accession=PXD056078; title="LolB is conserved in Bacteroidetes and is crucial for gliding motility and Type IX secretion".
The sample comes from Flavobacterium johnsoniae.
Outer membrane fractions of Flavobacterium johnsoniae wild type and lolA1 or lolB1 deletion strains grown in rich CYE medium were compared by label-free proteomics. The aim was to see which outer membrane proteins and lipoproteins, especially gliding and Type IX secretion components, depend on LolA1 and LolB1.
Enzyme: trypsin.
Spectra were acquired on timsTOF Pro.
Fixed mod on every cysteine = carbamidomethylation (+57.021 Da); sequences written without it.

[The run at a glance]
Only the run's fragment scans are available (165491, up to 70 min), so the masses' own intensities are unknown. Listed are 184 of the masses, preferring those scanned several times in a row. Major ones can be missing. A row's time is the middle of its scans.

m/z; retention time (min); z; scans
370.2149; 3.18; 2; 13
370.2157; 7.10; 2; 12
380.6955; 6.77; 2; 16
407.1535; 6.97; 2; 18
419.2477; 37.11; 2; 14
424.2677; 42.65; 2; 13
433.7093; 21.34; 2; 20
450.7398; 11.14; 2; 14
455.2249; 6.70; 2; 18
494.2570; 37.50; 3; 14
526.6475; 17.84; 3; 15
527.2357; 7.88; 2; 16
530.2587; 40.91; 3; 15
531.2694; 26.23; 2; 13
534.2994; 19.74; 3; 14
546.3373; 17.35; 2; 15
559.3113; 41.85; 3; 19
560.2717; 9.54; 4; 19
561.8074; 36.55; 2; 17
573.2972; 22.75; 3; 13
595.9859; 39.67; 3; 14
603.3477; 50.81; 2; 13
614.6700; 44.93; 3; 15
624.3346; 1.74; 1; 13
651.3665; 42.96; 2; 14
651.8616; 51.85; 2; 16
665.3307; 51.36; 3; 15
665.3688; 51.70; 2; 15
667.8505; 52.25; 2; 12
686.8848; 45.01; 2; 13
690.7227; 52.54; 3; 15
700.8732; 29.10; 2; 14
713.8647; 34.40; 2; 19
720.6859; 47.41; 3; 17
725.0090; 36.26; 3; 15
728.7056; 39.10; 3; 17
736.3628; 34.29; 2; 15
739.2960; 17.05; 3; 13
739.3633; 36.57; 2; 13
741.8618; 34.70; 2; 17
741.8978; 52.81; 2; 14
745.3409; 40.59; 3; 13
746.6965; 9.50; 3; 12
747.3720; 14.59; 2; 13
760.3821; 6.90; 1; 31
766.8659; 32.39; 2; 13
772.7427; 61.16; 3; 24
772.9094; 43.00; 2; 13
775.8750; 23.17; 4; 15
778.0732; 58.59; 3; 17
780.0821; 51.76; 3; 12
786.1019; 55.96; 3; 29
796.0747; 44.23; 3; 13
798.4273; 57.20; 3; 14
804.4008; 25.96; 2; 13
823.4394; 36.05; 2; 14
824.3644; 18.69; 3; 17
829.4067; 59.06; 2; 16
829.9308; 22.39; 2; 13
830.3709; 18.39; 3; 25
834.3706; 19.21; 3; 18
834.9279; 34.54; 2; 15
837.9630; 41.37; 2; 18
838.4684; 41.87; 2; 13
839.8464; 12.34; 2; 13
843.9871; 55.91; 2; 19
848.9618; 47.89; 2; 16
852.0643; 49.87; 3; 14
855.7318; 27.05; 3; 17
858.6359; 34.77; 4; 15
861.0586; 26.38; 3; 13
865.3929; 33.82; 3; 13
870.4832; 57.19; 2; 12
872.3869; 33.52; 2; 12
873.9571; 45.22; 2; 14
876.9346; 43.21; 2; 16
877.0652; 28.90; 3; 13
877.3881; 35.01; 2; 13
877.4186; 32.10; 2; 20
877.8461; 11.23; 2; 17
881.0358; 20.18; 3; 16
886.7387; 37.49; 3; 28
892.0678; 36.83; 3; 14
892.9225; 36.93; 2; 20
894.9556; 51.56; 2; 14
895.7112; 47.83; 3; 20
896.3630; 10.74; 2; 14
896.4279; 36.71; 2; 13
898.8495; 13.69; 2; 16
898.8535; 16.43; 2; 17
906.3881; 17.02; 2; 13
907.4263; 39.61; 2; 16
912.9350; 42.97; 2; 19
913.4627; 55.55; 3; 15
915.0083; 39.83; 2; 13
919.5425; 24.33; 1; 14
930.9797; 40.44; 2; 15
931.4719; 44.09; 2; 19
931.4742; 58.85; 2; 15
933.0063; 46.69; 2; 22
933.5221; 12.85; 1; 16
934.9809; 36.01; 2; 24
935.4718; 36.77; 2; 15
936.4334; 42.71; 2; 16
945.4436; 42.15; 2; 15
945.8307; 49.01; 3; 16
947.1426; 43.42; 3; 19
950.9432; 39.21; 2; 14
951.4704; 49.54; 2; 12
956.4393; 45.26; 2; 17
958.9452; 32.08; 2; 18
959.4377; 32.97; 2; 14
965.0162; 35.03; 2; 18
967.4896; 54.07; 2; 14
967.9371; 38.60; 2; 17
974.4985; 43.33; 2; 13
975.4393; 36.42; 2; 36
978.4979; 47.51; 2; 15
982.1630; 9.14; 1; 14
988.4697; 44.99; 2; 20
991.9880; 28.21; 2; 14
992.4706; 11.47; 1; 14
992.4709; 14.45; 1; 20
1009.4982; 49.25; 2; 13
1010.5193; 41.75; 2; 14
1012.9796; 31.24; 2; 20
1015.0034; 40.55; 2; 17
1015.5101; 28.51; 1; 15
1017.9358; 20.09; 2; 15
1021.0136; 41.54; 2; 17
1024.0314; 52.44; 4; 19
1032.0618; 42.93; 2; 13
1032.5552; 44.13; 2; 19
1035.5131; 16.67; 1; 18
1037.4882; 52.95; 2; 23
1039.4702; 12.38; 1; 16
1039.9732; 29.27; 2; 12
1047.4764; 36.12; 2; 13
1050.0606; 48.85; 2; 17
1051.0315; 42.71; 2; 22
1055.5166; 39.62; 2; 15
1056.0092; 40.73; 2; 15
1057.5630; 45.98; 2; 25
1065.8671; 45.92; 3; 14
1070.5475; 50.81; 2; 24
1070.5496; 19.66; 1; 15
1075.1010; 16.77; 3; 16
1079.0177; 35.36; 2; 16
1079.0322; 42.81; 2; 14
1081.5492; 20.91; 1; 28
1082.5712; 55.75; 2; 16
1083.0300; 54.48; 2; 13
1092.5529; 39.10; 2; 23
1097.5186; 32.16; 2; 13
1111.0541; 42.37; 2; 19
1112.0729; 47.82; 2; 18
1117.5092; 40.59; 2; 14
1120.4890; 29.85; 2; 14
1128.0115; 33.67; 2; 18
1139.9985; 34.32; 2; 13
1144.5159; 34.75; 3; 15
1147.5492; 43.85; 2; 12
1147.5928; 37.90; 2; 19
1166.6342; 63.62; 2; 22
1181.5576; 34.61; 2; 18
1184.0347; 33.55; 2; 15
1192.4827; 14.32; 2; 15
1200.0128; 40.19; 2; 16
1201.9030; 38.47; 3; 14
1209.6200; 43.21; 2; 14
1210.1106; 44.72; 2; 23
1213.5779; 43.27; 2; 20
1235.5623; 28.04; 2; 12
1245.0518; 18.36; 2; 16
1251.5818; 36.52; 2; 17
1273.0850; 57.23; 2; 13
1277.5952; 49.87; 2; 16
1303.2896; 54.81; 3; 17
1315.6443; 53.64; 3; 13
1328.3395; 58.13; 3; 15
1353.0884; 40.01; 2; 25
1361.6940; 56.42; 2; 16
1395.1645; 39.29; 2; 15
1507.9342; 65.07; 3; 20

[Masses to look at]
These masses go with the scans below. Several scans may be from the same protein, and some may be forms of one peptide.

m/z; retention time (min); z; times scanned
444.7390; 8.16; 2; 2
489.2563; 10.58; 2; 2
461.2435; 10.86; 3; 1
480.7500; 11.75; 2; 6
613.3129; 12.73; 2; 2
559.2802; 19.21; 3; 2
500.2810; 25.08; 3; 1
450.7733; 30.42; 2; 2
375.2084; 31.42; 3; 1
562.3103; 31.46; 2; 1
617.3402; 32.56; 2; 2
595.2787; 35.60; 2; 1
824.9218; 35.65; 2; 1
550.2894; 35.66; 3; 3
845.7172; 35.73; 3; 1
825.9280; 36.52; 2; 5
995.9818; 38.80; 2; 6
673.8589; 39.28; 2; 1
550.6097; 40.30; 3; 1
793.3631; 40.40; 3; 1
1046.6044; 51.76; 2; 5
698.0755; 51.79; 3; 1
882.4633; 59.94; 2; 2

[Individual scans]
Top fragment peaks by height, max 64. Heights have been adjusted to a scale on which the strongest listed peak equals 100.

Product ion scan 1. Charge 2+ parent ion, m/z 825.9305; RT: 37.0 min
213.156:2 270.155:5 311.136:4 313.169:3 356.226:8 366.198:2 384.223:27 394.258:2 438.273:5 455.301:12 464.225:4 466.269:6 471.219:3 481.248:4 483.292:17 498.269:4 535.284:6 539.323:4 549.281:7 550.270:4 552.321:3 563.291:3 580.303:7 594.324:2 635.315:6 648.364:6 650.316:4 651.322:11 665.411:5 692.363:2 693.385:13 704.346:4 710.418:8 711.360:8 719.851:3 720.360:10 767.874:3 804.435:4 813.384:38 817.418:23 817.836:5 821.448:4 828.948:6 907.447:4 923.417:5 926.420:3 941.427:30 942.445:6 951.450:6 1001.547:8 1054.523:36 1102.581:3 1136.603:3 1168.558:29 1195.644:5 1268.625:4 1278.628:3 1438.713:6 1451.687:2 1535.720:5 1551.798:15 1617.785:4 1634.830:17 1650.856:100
Best candidate: VLGNVNLQYTCELK
Match confidence: confident
Protein: DNA ligase (ligA, A5FE87)
Assigned peaks: 549.28 (y4), 650.32 (y5), 813.38 (y6), 941.43 (y7), 471.22 (y7++), 1054.52 (y8), 1168.56 (y9), 1438.71 (y12), 719.85 (y12++), 1551.80 (y13), 213.16 (b2), 384.22 (b4), 483.29 (b5), 710.42 (b7), 1001.55 (b9), 1102.58 (b10), 923.42 (y7-H2O), 767.87 (y13-NH3++), 466.27 (b5-NH3), 580.30 (b6-NH3), 693.39 (b7-NH3), 821.45 (b8-NH3), 356.23 (a4), 817.42 (p-NH3++), 1650.86 (p)

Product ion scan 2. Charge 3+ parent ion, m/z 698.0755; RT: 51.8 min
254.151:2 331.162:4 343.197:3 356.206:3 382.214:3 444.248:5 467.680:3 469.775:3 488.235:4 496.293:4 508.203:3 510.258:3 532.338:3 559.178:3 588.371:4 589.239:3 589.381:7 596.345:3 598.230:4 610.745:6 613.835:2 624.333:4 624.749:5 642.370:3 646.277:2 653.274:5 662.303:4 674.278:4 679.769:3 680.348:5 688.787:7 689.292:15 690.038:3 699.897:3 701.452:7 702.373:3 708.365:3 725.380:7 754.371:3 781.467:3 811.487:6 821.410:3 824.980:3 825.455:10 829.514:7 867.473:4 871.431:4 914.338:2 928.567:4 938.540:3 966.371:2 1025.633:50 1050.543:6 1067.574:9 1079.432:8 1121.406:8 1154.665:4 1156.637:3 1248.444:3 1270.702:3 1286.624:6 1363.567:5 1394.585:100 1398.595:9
Best candidate: TGAITPVANLEPVQLAGTIVK
Match confidence: fairly confident
Protein: DNA ligase (ligA, A5FE87)
Assigned peaks: 588.37 (y6), 701.45 (y7), 829.51 (y8), 928.57 (y9), 1025.63 (y10), 1154.67 (y11), 824.98 (y16++), 343.20 (b4), 444.25 (b5), 825.46 (b9), 938.54 (b10), 1067.57 (b11), 1050.54 (b11-NH3), 624.33 (internal PVANLE)

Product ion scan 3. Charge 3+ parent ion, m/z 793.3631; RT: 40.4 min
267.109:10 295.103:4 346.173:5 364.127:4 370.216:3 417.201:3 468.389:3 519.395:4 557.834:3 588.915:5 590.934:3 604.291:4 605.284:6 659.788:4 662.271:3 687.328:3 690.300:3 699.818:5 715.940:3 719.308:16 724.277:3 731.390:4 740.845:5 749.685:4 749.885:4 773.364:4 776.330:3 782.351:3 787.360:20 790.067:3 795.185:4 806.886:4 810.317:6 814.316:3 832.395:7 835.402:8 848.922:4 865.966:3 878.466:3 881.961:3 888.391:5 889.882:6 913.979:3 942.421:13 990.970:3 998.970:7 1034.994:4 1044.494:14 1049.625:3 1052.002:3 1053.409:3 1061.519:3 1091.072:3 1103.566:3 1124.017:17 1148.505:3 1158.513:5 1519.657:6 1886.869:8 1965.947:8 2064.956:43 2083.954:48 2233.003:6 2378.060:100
Best candidate: MYSLDNSYSKEDLIDWENR
Match confidence: fairly confident
Protein: DNA ligase (ligA, A5FE87)
Assigned peaks: 604.29 (y4), 719.31 (y5), 832.40 (y6), 942.42 (y15++), 998.97 (y16++), 2083.95 (y17), 1124.02 (y18++), 659.79 (b11++), 364.13 (b3-H2O), 787.36 (p-H2O+++), 2378.06 (p)

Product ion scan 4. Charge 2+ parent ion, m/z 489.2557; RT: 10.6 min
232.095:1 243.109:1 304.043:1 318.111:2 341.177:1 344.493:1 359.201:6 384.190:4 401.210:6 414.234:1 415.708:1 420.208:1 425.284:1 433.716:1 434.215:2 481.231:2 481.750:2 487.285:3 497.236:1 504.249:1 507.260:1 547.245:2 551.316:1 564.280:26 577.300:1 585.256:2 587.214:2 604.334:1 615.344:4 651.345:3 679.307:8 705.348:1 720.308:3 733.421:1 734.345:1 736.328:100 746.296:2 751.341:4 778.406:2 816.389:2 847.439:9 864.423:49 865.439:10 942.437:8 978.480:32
Best candidate: LKGDYPER
Match confidence: confident
Protein: DNA ligase (ligA, A5FE87)
Assigned peaks: 564.28 (y4), 679.31 (y5), 736.33 (y6), 864.42 (y7), 414.23 (b4), 577.30 (b5), 384.19 (y3-NH3)
Looks chimeric with: ISYQKPDK, charge 2, m/z 489.76; its peaks: 487.29 (y4), 615.34 (y5), 778.41 (y6), 865.44 (y7)

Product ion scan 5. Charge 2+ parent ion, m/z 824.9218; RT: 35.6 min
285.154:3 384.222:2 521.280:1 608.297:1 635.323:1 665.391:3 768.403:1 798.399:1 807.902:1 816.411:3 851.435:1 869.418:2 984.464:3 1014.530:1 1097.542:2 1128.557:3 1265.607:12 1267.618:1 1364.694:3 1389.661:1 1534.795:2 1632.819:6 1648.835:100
Best candidate: NGLVHNYADLYELK
Match confidence: confident
Protein: DNA ligase (ligA, A5FE87)
Assigned peaks: 665.39 (y5), 851.44 (y7), 1014.53 (y8), 1128.56 (y9), 1265.61 (y10), 1364.69 (y11), 1534.80 (y13), 285.15 (b3), 384.22 (b4), 521.28 (b5), 635.32 (b6), 798.40 (b7), 869.42 (b8), 984.46 (b9), 1097.54 (b10), 1389.66 (b12), 816.41 (p-NH3++), 1648.84 (p)

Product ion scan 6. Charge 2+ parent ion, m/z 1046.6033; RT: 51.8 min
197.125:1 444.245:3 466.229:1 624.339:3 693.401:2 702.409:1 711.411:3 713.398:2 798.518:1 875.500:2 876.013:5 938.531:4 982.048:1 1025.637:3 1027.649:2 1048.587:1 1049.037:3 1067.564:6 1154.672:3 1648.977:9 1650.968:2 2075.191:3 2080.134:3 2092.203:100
The same neutral mass as scan 2, at another charge and at about the same time. Recurring here: that scan's b5, b10, b11, y10 and y11.
Best candidate: TGAITPVANLEPVQLAGTIVK
Match confidence: fairly confident
Protein: DNA ligase (ligA, A5FE87)
Assigned peaks: 1025.64 (y10), 1154.67 (y11), 1648.98 (y16), 875.50 (y17++), 444.25 (b5), 711.41 (b8), 938.53 (b10), 1067.56 (b11), 693.40 (b8-H2O), 2092.20 (p), 624.34 (internal PVANLE)

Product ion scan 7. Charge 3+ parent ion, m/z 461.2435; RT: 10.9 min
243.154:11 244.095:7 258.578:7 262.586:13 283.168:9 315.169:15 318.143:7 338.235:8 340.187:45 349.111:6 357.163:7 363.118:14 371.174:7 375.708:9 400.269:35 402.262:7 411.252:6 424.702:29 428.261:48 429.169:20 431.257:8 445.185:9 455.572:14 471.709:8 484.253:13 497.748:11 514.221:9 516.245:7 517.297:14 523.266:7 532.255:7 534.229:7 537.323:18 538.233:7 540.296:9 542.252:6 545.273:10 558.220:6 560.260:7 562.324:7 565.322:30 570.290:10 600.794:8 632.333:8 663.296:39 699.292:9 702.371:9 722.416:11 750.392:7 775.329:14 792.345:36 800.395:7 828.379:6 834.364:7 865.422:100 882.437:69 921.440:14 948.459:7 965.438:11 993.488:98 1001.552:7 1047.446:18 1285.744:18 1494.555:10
Best candidate: RASLHNADQIEK
Match confidence: confident
Protein: DNA ligase (ligA, A5FE87)
Assigned peaks: 517.30 (y4), 632.33 (y5), 428.26 (b4), 565.32 (b5), 283.17 (b5++), 340.19 (b6++), 750.39 (b7), 375.71 (b7++), 865.42 (b8), 993.49 (b9), 424.70 (b8-NH3++), 545.27 (b10-NH3++), 400.27 (a4), 537.32 (a5), 455.57 (p-NH3+++), 244.10 (internal DQ)

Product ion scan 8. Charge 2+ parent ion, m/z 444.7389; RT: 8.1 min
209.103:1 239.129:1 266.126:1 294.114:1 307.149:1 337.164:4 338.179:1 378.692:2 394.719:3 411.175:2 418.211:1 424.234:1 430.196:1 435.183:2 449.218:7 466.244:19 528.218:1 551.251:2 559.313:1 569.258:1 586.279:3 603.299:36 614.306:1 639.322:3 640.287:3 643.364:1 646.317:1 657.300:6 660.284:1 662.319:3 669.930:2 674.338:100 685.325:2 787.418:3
Best candidate: TIAHQYR
Match confidence: confident
Protein: DNA ligase (ligA, A5FE87)
Assigned peaks: 338.18 (y2), 466.24 (y3), 603.30 (y4), 674.34 (y5), 787.42 (y6), 449.22 (y3-NH3), 586.28 (y4-NH3), 657.30 (y5-NH3), 209.10 (internal AH), 266.13 (internal HQ), 337.16 (internal AHQ)

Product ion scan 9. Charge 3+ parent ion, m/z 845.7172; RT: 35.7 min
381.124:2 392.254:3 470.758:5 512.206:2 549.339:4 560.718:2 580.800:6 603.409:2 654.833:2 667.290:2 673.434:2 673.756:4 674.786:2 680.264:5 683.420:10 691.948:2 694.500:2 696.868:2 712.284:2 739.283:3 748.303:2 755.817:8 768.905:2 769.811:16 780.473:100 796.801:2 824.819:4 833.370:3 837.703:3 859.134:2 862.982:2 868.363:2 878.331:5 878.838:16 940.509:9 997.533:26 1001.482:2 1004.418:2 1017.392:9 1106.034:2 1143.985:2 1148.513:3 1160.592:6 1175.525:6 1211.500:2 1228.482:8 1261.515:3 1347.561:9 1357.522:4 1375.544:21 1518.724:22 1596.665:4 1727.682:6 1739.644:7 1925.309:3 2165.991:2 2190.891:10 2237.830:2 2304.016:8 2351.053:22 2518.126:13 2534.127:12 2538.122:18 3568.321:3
Best candidate: NAGEANHYCPNFYGCPPQIIGR
Match confidence: fairly confident
Protein: DNA ligase (ligA, A5FE87)
Assigned peaks: 683.42 (y6), 780.47 (y7), 940.51 (y8), 470.76 (y8++), 997.53 (y9), 1160.59 (y10), 580.80 (y10++), 1518.72 (y13), 1175.53 (y20++), 1017.39 (b9), 1228.48 (b11), 1375.54 (b12), 769.81 (b13++), 878.33 (b15++), 2190.89 (b19), 2304.02 (b20), 1357.52 (b12-H2O), 1143.99 (b20-NH3++), 1347.56 (a12), 381.12 (internal YGC), 549.34 (internal PPQII), 739.28 (internal PNFYGC)

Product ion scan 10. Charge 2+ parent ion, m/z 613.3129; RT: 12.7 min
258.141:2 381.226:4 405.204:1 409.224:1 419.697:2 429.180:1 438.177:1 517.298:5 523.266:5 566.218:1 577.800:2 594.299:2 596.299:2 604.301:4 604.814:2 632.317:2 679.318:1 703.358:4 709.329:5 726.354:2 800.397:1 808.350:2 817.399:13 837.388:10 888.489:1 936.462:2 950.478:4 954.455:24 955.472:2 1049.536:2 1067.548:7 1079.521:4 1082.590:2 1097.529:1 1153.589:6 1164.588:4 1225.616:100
Compared with scan 7, the neutral mass is about 156.10 Da lighter. The peaks in common include that scan's y4. Moved by the same mass: that scan's b5 to 409.22 (b4 here), b7 to 594.30 (b6 here), b8 to 709.33 (b7 here), b9 to 837.39 (b8 here).
Best candidate: ASLHNADQIEK
Match confidence: confident
Protein: DNA ligase (ligA, A5FE87)
Assigned peaks: 517.30 (y4), 632.32 (y5), 703.36 (y6), 817.40 (y7), 954.46 (y8), 1067.55 (y9), 577.80 (y10++), 409.22 (b4), 523.27 (b5), 594.30 (b6), 709.33 (b7), 837.39 (b8), 950.48 (b9), 1079.52 (b10), 258.14 (y2-H2O), 936.46 (y8-H2O), 1049.54 (y9-H2O), 381.23 (a4), 604.30 (p-H2O++), 1225.62 (p), 438.18 (internal HNAD)

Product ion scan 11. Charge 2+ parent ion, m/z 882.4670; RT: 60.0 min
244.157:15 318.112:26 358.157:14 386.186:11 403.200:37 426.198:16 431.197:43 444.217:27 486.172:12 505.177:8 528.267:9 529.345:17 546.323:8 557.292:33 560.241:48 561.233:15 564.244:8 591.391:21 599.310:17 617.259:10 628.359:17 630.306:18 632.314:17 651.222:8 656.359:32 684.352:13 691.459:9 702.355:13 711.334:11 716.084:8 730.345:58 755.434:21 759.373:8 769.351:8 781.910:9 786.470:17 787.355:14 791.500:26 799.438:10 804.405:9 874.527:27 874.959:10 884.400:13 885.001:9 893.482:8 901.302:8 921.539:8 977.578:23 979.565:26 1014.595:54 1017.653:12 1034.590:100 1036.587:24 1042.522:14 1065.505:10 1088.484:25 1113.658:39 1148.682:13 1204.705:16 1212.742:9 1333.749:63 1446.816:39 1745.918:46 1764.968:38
Best candidate: AMDIEGLGGETVALLFK
Match confidence: confident
Protein: DNA ligase (ligA, A5FE87)
Assigned peaks: 591.39 (y5), 791.50 (y7), 977.58 (y9), 1034.59 (y10), 1204.71 (y12), 1333.75 (y13), 1446.82 (y14), 318.11 (b3), 431.20 (b4), 560.24 (b5), 617.26 (b6), 730.35 (b7), 787.36 (b8), 769.35 (b8-H2O), 403.20 (a4), 702.36 (a7), 759.37 (a8)

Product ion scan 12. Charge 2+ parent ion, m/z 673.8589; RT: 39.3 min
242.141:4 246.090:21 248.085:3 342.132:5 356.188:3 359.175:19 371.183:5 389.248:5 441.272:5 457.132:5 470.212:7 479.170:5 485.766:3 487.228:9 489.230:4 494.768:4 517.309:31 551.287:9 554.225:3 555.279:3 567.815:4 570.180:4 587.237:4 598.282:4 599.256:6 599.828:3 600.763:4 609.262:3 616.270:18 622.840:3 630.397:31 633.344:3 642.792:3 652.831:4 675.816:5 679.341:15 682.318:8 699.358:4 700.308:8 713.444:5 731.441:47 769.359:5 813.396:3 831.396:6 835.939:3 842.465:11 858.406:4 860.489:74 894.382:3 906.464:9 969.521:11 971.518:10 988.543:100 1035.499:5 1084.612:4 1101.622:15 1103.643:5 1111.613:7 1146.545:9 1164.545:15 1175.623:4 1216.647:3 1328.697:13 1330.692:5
Best candidate: MNIQETIQTLR
Match confidence: confident
Protein: DNA ligase (ligA, A5FE87)
Assigned peaks: 389.25 (y3), 517.31 (y4), 630.40 (y5), 731.44 (y6), 860.49 (y7), 988.54 (y8), 494.77 (y8++), 1101.62 (y9), 246.09 (b2), 359.18 (b3), 487.23 (b4), 616.27 (b5), 713.44 (y6-H2O), 842.47 (y7-H2O), 971.52 (y8-NH3), 485.77 (y8-H2O++), 1084.61 (y9-NH3), 599.83 (y10-NH3++), 470.21 (b4-NH3), 599.26 (b5-NH3), 700.31 (b6-NH3), 813.40 (b7-NH3)

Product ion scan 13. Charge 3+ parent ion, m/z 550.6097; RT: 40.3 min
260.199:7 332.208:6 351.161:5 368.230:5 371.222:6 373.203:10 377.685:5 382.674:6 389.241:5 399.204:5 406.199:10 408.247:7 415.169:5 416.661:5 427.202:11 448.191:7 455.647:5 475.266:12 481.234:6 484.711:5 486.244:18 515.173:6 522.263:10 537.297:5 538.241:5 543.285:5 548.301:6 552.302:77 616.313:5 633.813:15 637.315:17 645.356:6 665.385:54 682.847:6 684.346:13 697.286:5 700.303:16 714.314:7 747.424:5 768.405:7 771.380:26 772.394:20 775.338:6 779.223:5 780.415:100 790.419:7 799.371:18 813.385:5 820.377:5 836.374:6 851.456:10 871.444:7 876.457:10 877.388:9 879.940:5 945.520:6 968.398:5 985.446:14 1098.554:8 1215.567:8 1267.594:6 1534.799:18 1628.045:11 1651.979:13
Against scan 5, this peptide measures about 0.98 Da heavier. The peaks in common include scan 5's y5 and y13. Moved by the same mass: scan 5's b5 to 522.26, b7 to 799.37, b9 to 985.45.
Best candidate: N[+0.9840]GLVHNYADLYELK
Match confidence: fairly confident
Lower-ranked matches: NGLVHN[+0.9840]YADLYELK (doubtful)
Protein: DNA ligase (ligA, A5FE87)
Assigned peaks under the best match: 260.20 (y2), 389.24 (y3), 552.30 (y4), 665.39 (y5), 780.42 (y6), 851.46 (y7), 682.85 (y11++), 1534.80 (y13), 522.26 (b5), 799.37 (b7), 985.45 (b9), 371.22 (y3-H2O), 427.20 (b8-NH3++), 968.40 (b9-NH3), 484.71 (b9-NH3++), 771.38 (a7), 406.20 (internal LYE)

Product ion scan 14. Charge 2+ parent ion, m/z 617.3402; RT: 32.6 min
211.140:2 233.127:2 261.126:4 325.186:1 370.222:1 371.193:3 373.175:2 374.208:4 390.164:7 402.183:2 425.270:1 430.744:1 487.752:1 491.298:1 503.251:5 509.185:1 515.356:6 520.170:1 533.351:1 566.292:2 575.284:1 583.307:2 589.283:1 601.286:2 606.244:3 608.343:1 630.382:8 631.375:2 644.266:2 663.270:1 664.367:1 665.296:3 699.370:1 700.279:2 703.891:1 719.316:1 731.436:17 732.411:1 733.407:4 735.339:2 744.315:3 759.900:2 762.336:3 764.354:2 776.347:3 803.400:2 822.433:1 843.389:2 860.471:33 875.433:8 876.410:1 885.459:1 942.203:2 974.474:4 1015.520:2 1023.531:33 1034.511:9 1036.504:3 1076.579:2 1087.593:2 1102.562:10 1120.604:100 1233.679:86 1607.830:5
Best candidate: LPYETDGVVIK
Match confidence: confident
Protein: DNA ligase (ligA, A5FE87)
Assigned peaks: 515.36 (y5), 630.38 (y6), 731.44 (y7), 860.47 (y8), 430.74 (y8++), 1023.53 (y9), 1120.60 (y10), 211.14 (b2), 374.21 (b3), 503.25 (b4), 719.32 (b6), 776.35 (b7), 974.47 (b9), 1102.56 (y10-H2O), 608.34 (p-H2O++), 1233.68 (p), 233.13 (internal PY-CO), 261.13 (internal PY), 371.19 (internal DGVV), 373.18 (internal TDGV), 390.16 (internal PYE), 509.19 (internal YETD), 606.24 (internal PYETD)

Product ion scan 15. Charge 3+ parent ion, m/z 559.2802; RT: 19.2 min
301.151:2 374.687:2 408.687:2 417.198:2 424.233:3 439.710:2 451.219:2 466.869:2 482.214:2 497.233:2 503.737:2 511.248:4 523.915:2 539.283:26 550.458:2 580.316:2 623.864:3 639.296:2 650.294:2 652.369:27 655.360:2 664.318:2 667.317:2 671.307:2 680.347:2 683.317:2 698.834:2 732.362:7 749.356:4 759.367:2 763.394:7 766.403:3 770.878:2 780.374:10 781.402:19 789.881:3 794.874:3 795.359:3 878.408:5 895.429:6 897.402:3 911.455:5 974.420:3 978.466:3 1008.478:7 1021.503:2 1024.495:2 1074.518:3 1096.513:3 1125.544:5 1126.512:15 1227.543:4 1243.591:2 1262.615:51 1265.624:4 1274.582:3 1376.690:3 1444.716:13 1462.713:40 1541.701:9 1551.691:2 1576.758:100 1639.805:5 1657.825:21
Best candidate: VNSIHSQEELGYTAK
Match confidence: confident
Protein: DNA ligase (ligA, A5FE87)
Assigned peaks: 539.28 (y5), 652.37 (y6), 781.40 (y7), 1125.54 (y10), 1262.62 (y11), 1462.71 (y13), 1576.76 (y14), 301.15 (b3), 895.43 (b8), 763.39 (y7-H2O), 511.25 (y9-NH3++), 1444.72 (y13-H2O), 780.37 (y14-NH3++), 749.36 (b7-NH3), 374.69 (b7-H2O++), 878.41 (b8-NH3), 439.71 (b8-NH3++), 503.74 (b9-H2O++)

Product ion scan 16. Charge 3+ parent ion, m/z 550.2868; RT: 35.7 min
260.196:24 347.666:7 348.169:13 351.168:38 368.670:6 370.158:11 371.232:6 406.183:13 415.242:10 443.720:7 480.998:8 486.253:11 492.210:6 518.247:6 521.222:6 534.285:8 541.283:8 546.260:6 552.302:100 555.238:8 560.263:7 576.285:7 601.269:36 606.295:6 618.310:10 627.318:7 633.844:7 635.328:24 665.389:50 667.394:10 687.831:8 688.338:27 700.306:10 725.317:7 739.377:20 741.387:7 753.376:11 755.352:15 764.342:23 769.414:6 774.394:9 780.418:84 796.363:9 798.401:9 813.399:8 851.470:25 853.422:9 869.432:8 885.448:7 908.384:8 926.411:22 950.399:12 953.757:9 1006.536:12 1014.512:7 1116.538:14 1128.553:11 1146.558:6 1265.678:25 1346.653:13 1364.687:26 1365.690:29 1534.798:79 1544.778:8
Same neutral mass as scan 5, in a different charge state and at about the same time. The peaks in common include scan 5's b6, b7, b8, y5, y8, y9, y11 and y13.
Best candidate: NGLVHNYADLYELK
Match confidence: confident
Protein: DNA ligase (ligA, A5FE87)
Assigned peaks: 260.20 (y2), 552.30 (y4), 665.39 (y5), 780.42 (y6), 1014.51 (y8), 1128.55 (y9), 1364.69 (y11), 739.38 (y12++), 1534.80 (y13), 635.33 (b6), 798.40 (b7), 869.43 (b8), 371.23 (y3-H2O), 534.29 (y4-H2O), 1346.65 (y11-H2O), 618.31 (b6-NH3), 521.22 (internal DLYE), 1365.69 (y11 iso1)

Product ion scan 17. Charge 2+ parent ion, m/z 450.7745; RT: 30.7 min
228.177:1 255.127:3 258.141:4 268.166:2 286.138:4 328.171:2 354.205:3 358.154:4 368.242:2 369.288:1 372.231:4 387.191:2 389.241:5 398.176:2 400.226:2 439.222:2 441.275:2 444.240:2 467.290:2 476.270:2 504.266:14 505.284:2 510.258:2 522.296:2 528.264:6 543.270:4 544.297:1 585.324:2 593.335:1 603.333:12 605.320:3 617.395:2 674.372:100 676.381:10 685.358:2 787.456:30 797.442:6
Best candidate: IIAVDLEK
Match confidence: confident
Protein: DNA ligase (ligA, A5FE87)
Assigned peaks: 389.24 (y3), 504.27 (y4), 603.33 (y5), 674.37 (y6), 787.46 (y7), 585.32 (y5-H2O), 286.14 (internal AVD)

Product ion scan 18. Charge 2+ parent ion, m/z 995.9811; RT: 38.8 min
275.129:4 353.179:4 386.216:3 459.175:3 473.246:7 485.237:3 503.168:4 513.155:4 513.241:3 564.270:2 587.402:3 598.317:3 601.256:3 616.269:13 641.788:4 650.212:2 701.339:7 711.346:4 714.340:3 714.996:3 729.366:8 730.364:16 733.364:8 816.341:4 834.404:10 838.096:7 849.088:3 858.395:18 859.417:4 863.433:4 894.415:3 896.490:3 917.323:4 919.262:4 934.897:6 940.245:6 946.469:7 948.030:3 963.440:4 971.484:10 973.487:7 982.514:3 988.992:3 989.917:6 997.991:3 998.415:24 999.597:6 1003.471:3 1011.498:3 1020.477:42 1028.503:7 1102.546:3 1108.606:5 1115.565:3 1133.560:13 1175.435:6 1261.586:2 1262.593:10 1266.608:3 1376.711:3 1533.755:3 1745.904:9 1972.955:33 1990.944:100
Best candidate: MNQELIEIGETPYSNPR
Match confidence: confident
Protein: DNA ligase (ligA, A5FE87)
Assigned peaks: 386.22 (y3), 473.25 (y4), 733.36 (y6), 834.40 (y7), 963.44 (y8), 1020.48 (y9), 1133.56 (y10), 1262.59 (y11), 1745.90 (y15), 616.27 (b5), 729.37 (b6), 858.40 (b7), 971.48 (b8), 1028.50 (b9), 1115.57 (y10-H2O), 711.35 (b6-H2O), 1011.50 (b9-NH3), 1990.94 (p), 485.24 (internal NQEL)

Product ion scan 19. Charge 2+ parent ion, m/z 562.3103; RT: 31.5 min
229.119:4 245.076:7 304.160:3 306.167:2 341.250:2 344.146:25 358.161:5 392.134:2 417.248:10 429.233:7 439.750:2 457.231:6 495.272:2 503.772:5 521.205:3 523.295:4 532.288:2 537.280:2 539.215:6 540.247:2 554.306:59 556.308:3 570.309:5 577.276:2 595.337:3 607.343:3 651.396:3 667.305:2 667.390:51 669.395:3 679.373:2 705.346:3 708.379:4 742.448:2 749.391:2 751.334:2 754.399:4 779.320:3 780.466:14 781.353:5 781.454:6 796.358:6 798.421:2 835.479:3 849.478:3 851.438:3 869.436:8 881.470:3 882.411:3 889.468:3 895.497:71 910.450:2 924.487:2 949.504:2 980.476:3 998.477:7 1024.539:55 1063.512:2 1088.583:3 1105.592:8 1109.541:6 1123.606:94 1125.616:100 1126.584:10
Best candidate: VEDILHLER
Match confidence: confident
Protein: DNA ligase (ligA, A5FE87)
Assigned peaks: 304.16 (y2), 417.25 (y3), 554.31 (y4), 667.39 (y5), 780.47 (y6), 895.50 (y7), 1024.54 (y8), 229.12 (b2), 344.15 (b3), 457.23 (b4), 570.31 (b5), 949.50 (b8), 537.28 (y4-NH3), 503.77 (y8-H2O++), 429.23 (a4), 1123.61 (p), 245.08 (internal ED), 358.16 (internal EDI)

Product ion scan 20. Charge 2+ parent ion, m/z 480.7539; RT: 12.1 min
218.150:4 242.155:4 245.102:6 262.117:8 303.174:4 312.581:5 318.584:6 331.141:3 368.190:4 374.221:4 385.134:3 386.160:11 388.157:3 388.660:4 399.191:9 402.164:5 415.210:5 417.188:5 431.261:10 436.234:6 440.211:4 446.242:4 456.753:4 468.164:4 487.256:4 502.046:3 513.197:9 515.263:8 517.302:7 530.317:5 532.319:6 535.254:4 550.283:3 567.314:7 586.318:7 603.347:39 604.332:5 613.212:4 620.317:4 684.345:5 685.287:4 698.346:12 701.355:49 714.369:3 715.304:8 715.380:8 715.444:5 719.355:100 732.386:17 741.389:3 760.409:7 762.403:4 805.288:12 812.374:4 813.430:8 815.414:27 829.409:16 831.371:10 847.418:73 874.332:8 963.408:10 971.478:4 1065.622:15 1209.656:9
Best candidate: LQDSAEVAK
Match confidence: fairly confident
Protein: DNA ligase (ligA, A5FE87)
Assigned peaks: 218.15 (y2), 517.30 (y5), 604.33 (y6), 719.36 (y7), 847.42 (y8), 586.32 (y6-H2O), 701.36 (y7-H2O), 829.41 (y8-H2O), 415.21 (y8-H2O++), 402.16 (internal QDSA)

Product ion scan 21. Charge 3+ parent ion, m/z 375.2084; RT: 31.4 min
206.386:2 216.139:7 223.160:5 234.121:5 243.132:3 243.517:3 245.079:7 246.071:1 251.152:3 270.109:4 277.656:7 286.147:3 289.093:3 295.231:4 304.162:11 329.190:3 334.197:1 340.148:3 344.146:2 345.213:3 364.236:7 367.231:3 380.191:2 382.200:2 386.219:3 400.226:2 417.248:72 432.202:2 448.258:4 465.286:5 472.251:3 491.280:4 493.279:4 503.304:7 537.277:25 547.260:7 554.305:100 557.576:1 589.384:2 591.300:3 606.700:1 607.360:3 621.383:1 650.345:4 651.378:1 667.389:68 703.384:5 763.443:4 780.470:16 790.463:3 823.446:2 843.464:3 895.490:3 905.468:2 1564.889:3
The same neutral mass as scan 19, in a different charge state and at about the same time. The peaks in common include that scan's b3, y2, y3, y4, y5, y6 and y7.
Best candidate: VEDILHLER
Match confidence: confident
Protein: DNA ligase (ligA, A5FE87)
Assigned peaks: 304.16 (y2), 417.25 (y3), 554.31 (y4), 277.66 (y4++), 667.39 (y5), 334.20 (y5++), 780.47 (y6), 895.49 (y7), 448.26 (y7++), 344.15 (b3), 286.15 (y2-H2O), 400.23 (y3-NH3), 537.28 (y4-NH3), 763.44 (y6-NH3), 243.13 (internal LE), 245.08 (internal ED), 251.15 (internal LH), 364.24 (internal ILH), 380.19 (internal HLE), 493.28 (internal LHLE)

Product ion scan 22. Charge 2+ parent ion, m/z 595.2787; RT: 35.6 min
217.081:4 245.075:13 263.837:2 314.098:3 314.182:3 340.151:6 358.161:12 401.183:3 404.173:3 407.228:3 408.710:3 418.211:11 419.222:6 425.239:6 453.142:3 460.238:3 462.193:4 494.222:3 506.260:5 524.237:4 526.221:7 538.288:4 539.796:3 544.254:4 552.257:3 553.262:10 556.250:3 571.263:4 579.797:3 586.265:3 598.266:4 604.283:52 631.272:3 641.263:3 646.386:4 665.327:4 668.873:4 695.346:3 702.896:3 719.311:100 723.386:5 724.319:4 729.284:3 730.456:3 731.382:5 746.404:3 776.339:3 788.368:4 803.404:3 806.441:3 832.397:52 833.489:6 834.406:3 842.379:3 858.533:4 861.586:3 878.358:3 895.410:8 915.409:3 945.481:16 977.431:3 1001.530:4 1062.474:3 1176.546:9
Against scan 3, the neutral mass is about 1188.52 Da lighter. Recurring here: scan 3's y4, y5 and y6.
Best candidate: EDLIDWENR
Match confidence: confident
Protein: DNA ligase (ligA, A5FE87)
Assigned peaks: 418.21 (y3), 604.28 (y4), 719.31 (y5), 832.40 (y6), 945.48 (y7), 245.08 (b2), 358.16 (b3), 586.27 (b5), 401.18 (y3-NH3), 340.15 (b3-H2O), 217.08 (a2)

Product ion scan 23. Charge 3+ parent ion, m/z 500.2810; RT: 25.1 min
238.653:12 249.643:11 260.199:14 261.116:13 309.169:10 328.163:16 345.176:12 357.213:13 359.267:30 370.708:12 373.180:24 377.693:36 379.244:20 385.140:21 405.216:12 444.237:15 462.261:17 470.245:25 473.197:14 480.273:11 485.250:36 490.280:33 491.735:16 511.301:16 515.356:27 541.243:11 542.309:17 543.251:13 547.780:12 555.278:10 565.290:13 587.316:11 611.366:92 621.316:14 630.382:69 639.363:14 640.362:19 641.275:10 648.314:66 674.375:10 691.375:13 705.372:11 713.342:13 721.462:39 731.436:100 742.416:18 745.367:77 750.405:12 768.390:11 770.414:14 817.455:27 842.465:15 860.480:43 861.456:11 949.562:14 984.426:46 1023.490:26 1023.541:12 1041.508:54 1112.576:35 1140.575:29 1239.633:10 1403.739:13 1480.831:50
Against scan 14, the neutral mass is about 265.16 Da heavier. The peaks in common include that scan's y5, y6, y7, y8 and y9. Moved by the same mass: that scan's b3 to 639.36 (b5 here), b4 to 768.39 (b6 here), b7 to 1041.51 (b9 here), b9 to 1239.63 (b11 here).
Best candidate: HKLPYETDGVVIK
Match confidence: confident
Protein: DNA ligase (ligA, A5FE87)
Assigned peaks: 260.20 (y2), 359.27 (y3), 515.36 (y5), 630.38 (y6), 731.44 (y7), 860.48 (y8), 1023.54 (y9), 379.24 (b3), 238.65 (b4++), 639.36 (b5), 768.39 (b6), 1041.51 (b9), 1140.58 (b10), 1239.63 (b11), 357.21 (y7-H2O++), 842.47 (y8-H2O), 750.41 (b6-H2O), 1023.49 (b9-H2O), 611.37 (a5), 1112.58 (a10)

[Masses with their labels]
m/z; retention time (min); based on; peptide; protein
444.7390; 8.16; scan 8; TIAHQYR; ligA
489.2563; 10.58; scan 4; LKGDYPER; ligA
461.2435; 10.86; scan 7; RASLHNADQIEK; ligA
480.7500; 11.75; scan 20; LQDSAEVAK; ligA
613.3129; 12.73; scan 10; ASLHNADQIEK; ligA
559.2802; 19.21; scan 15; VNSIHSQEELGYTAK; ligA
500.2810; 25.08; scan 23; HKLPYETDGVVIK; ligA
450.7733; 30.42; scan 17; IIAVDLEK; ligA
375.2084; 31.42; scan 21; VEDILHLER; ligA
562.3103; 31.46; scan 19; VEDILHLER; ligA
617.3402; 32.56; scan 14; LPYETDGVVIK; ligA
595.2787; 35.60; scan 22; EDLIDWENR; ligA
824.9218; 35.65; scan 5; NGLVHNYADLYELK; ligA
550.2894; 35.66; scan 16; NGLVHNYADLYELK; ligA
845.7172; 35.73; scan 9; NAGEANHYCPNFYGCPPQIIGR; ligA
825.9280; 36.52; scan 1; VLGNVNLQYTCELK; ligA
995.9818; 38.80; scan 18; MNQELIEIGETPYSNPR; ligA
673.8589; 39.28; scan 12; MNIQETIQTLR; ligA
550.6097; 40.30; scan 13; N[+0.9840]GLVHNYADLYELK (site uncertain); ligA
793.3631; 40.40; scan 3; MYSLDNSYSKEDLIDWENR; ligA
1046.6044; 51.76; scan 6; TGAITPVANLEPVQLAGTIVK; ligA
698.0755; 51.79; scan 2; TGAITPVANLEPVQLAGTIVK; ligA
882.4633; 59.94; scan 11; AMDIEGLGGETVALLFK; ligA

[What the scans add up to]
- Scans 1, 2, 3, 4, 5, 6, 7, 8, 9, 10, 11, 12, 13, 14, 15, 16, 17, 18, 19, 20, 21, 22 and 23: 19 peptides of DNA ligase (ligA, A5FE87). These scans cover residues 1-11, 71-96, 100-113, 157-164, 181-197, 206-214, 273-300, 329-361, 382-389, 413-434 and 443-482 of its 668 residues.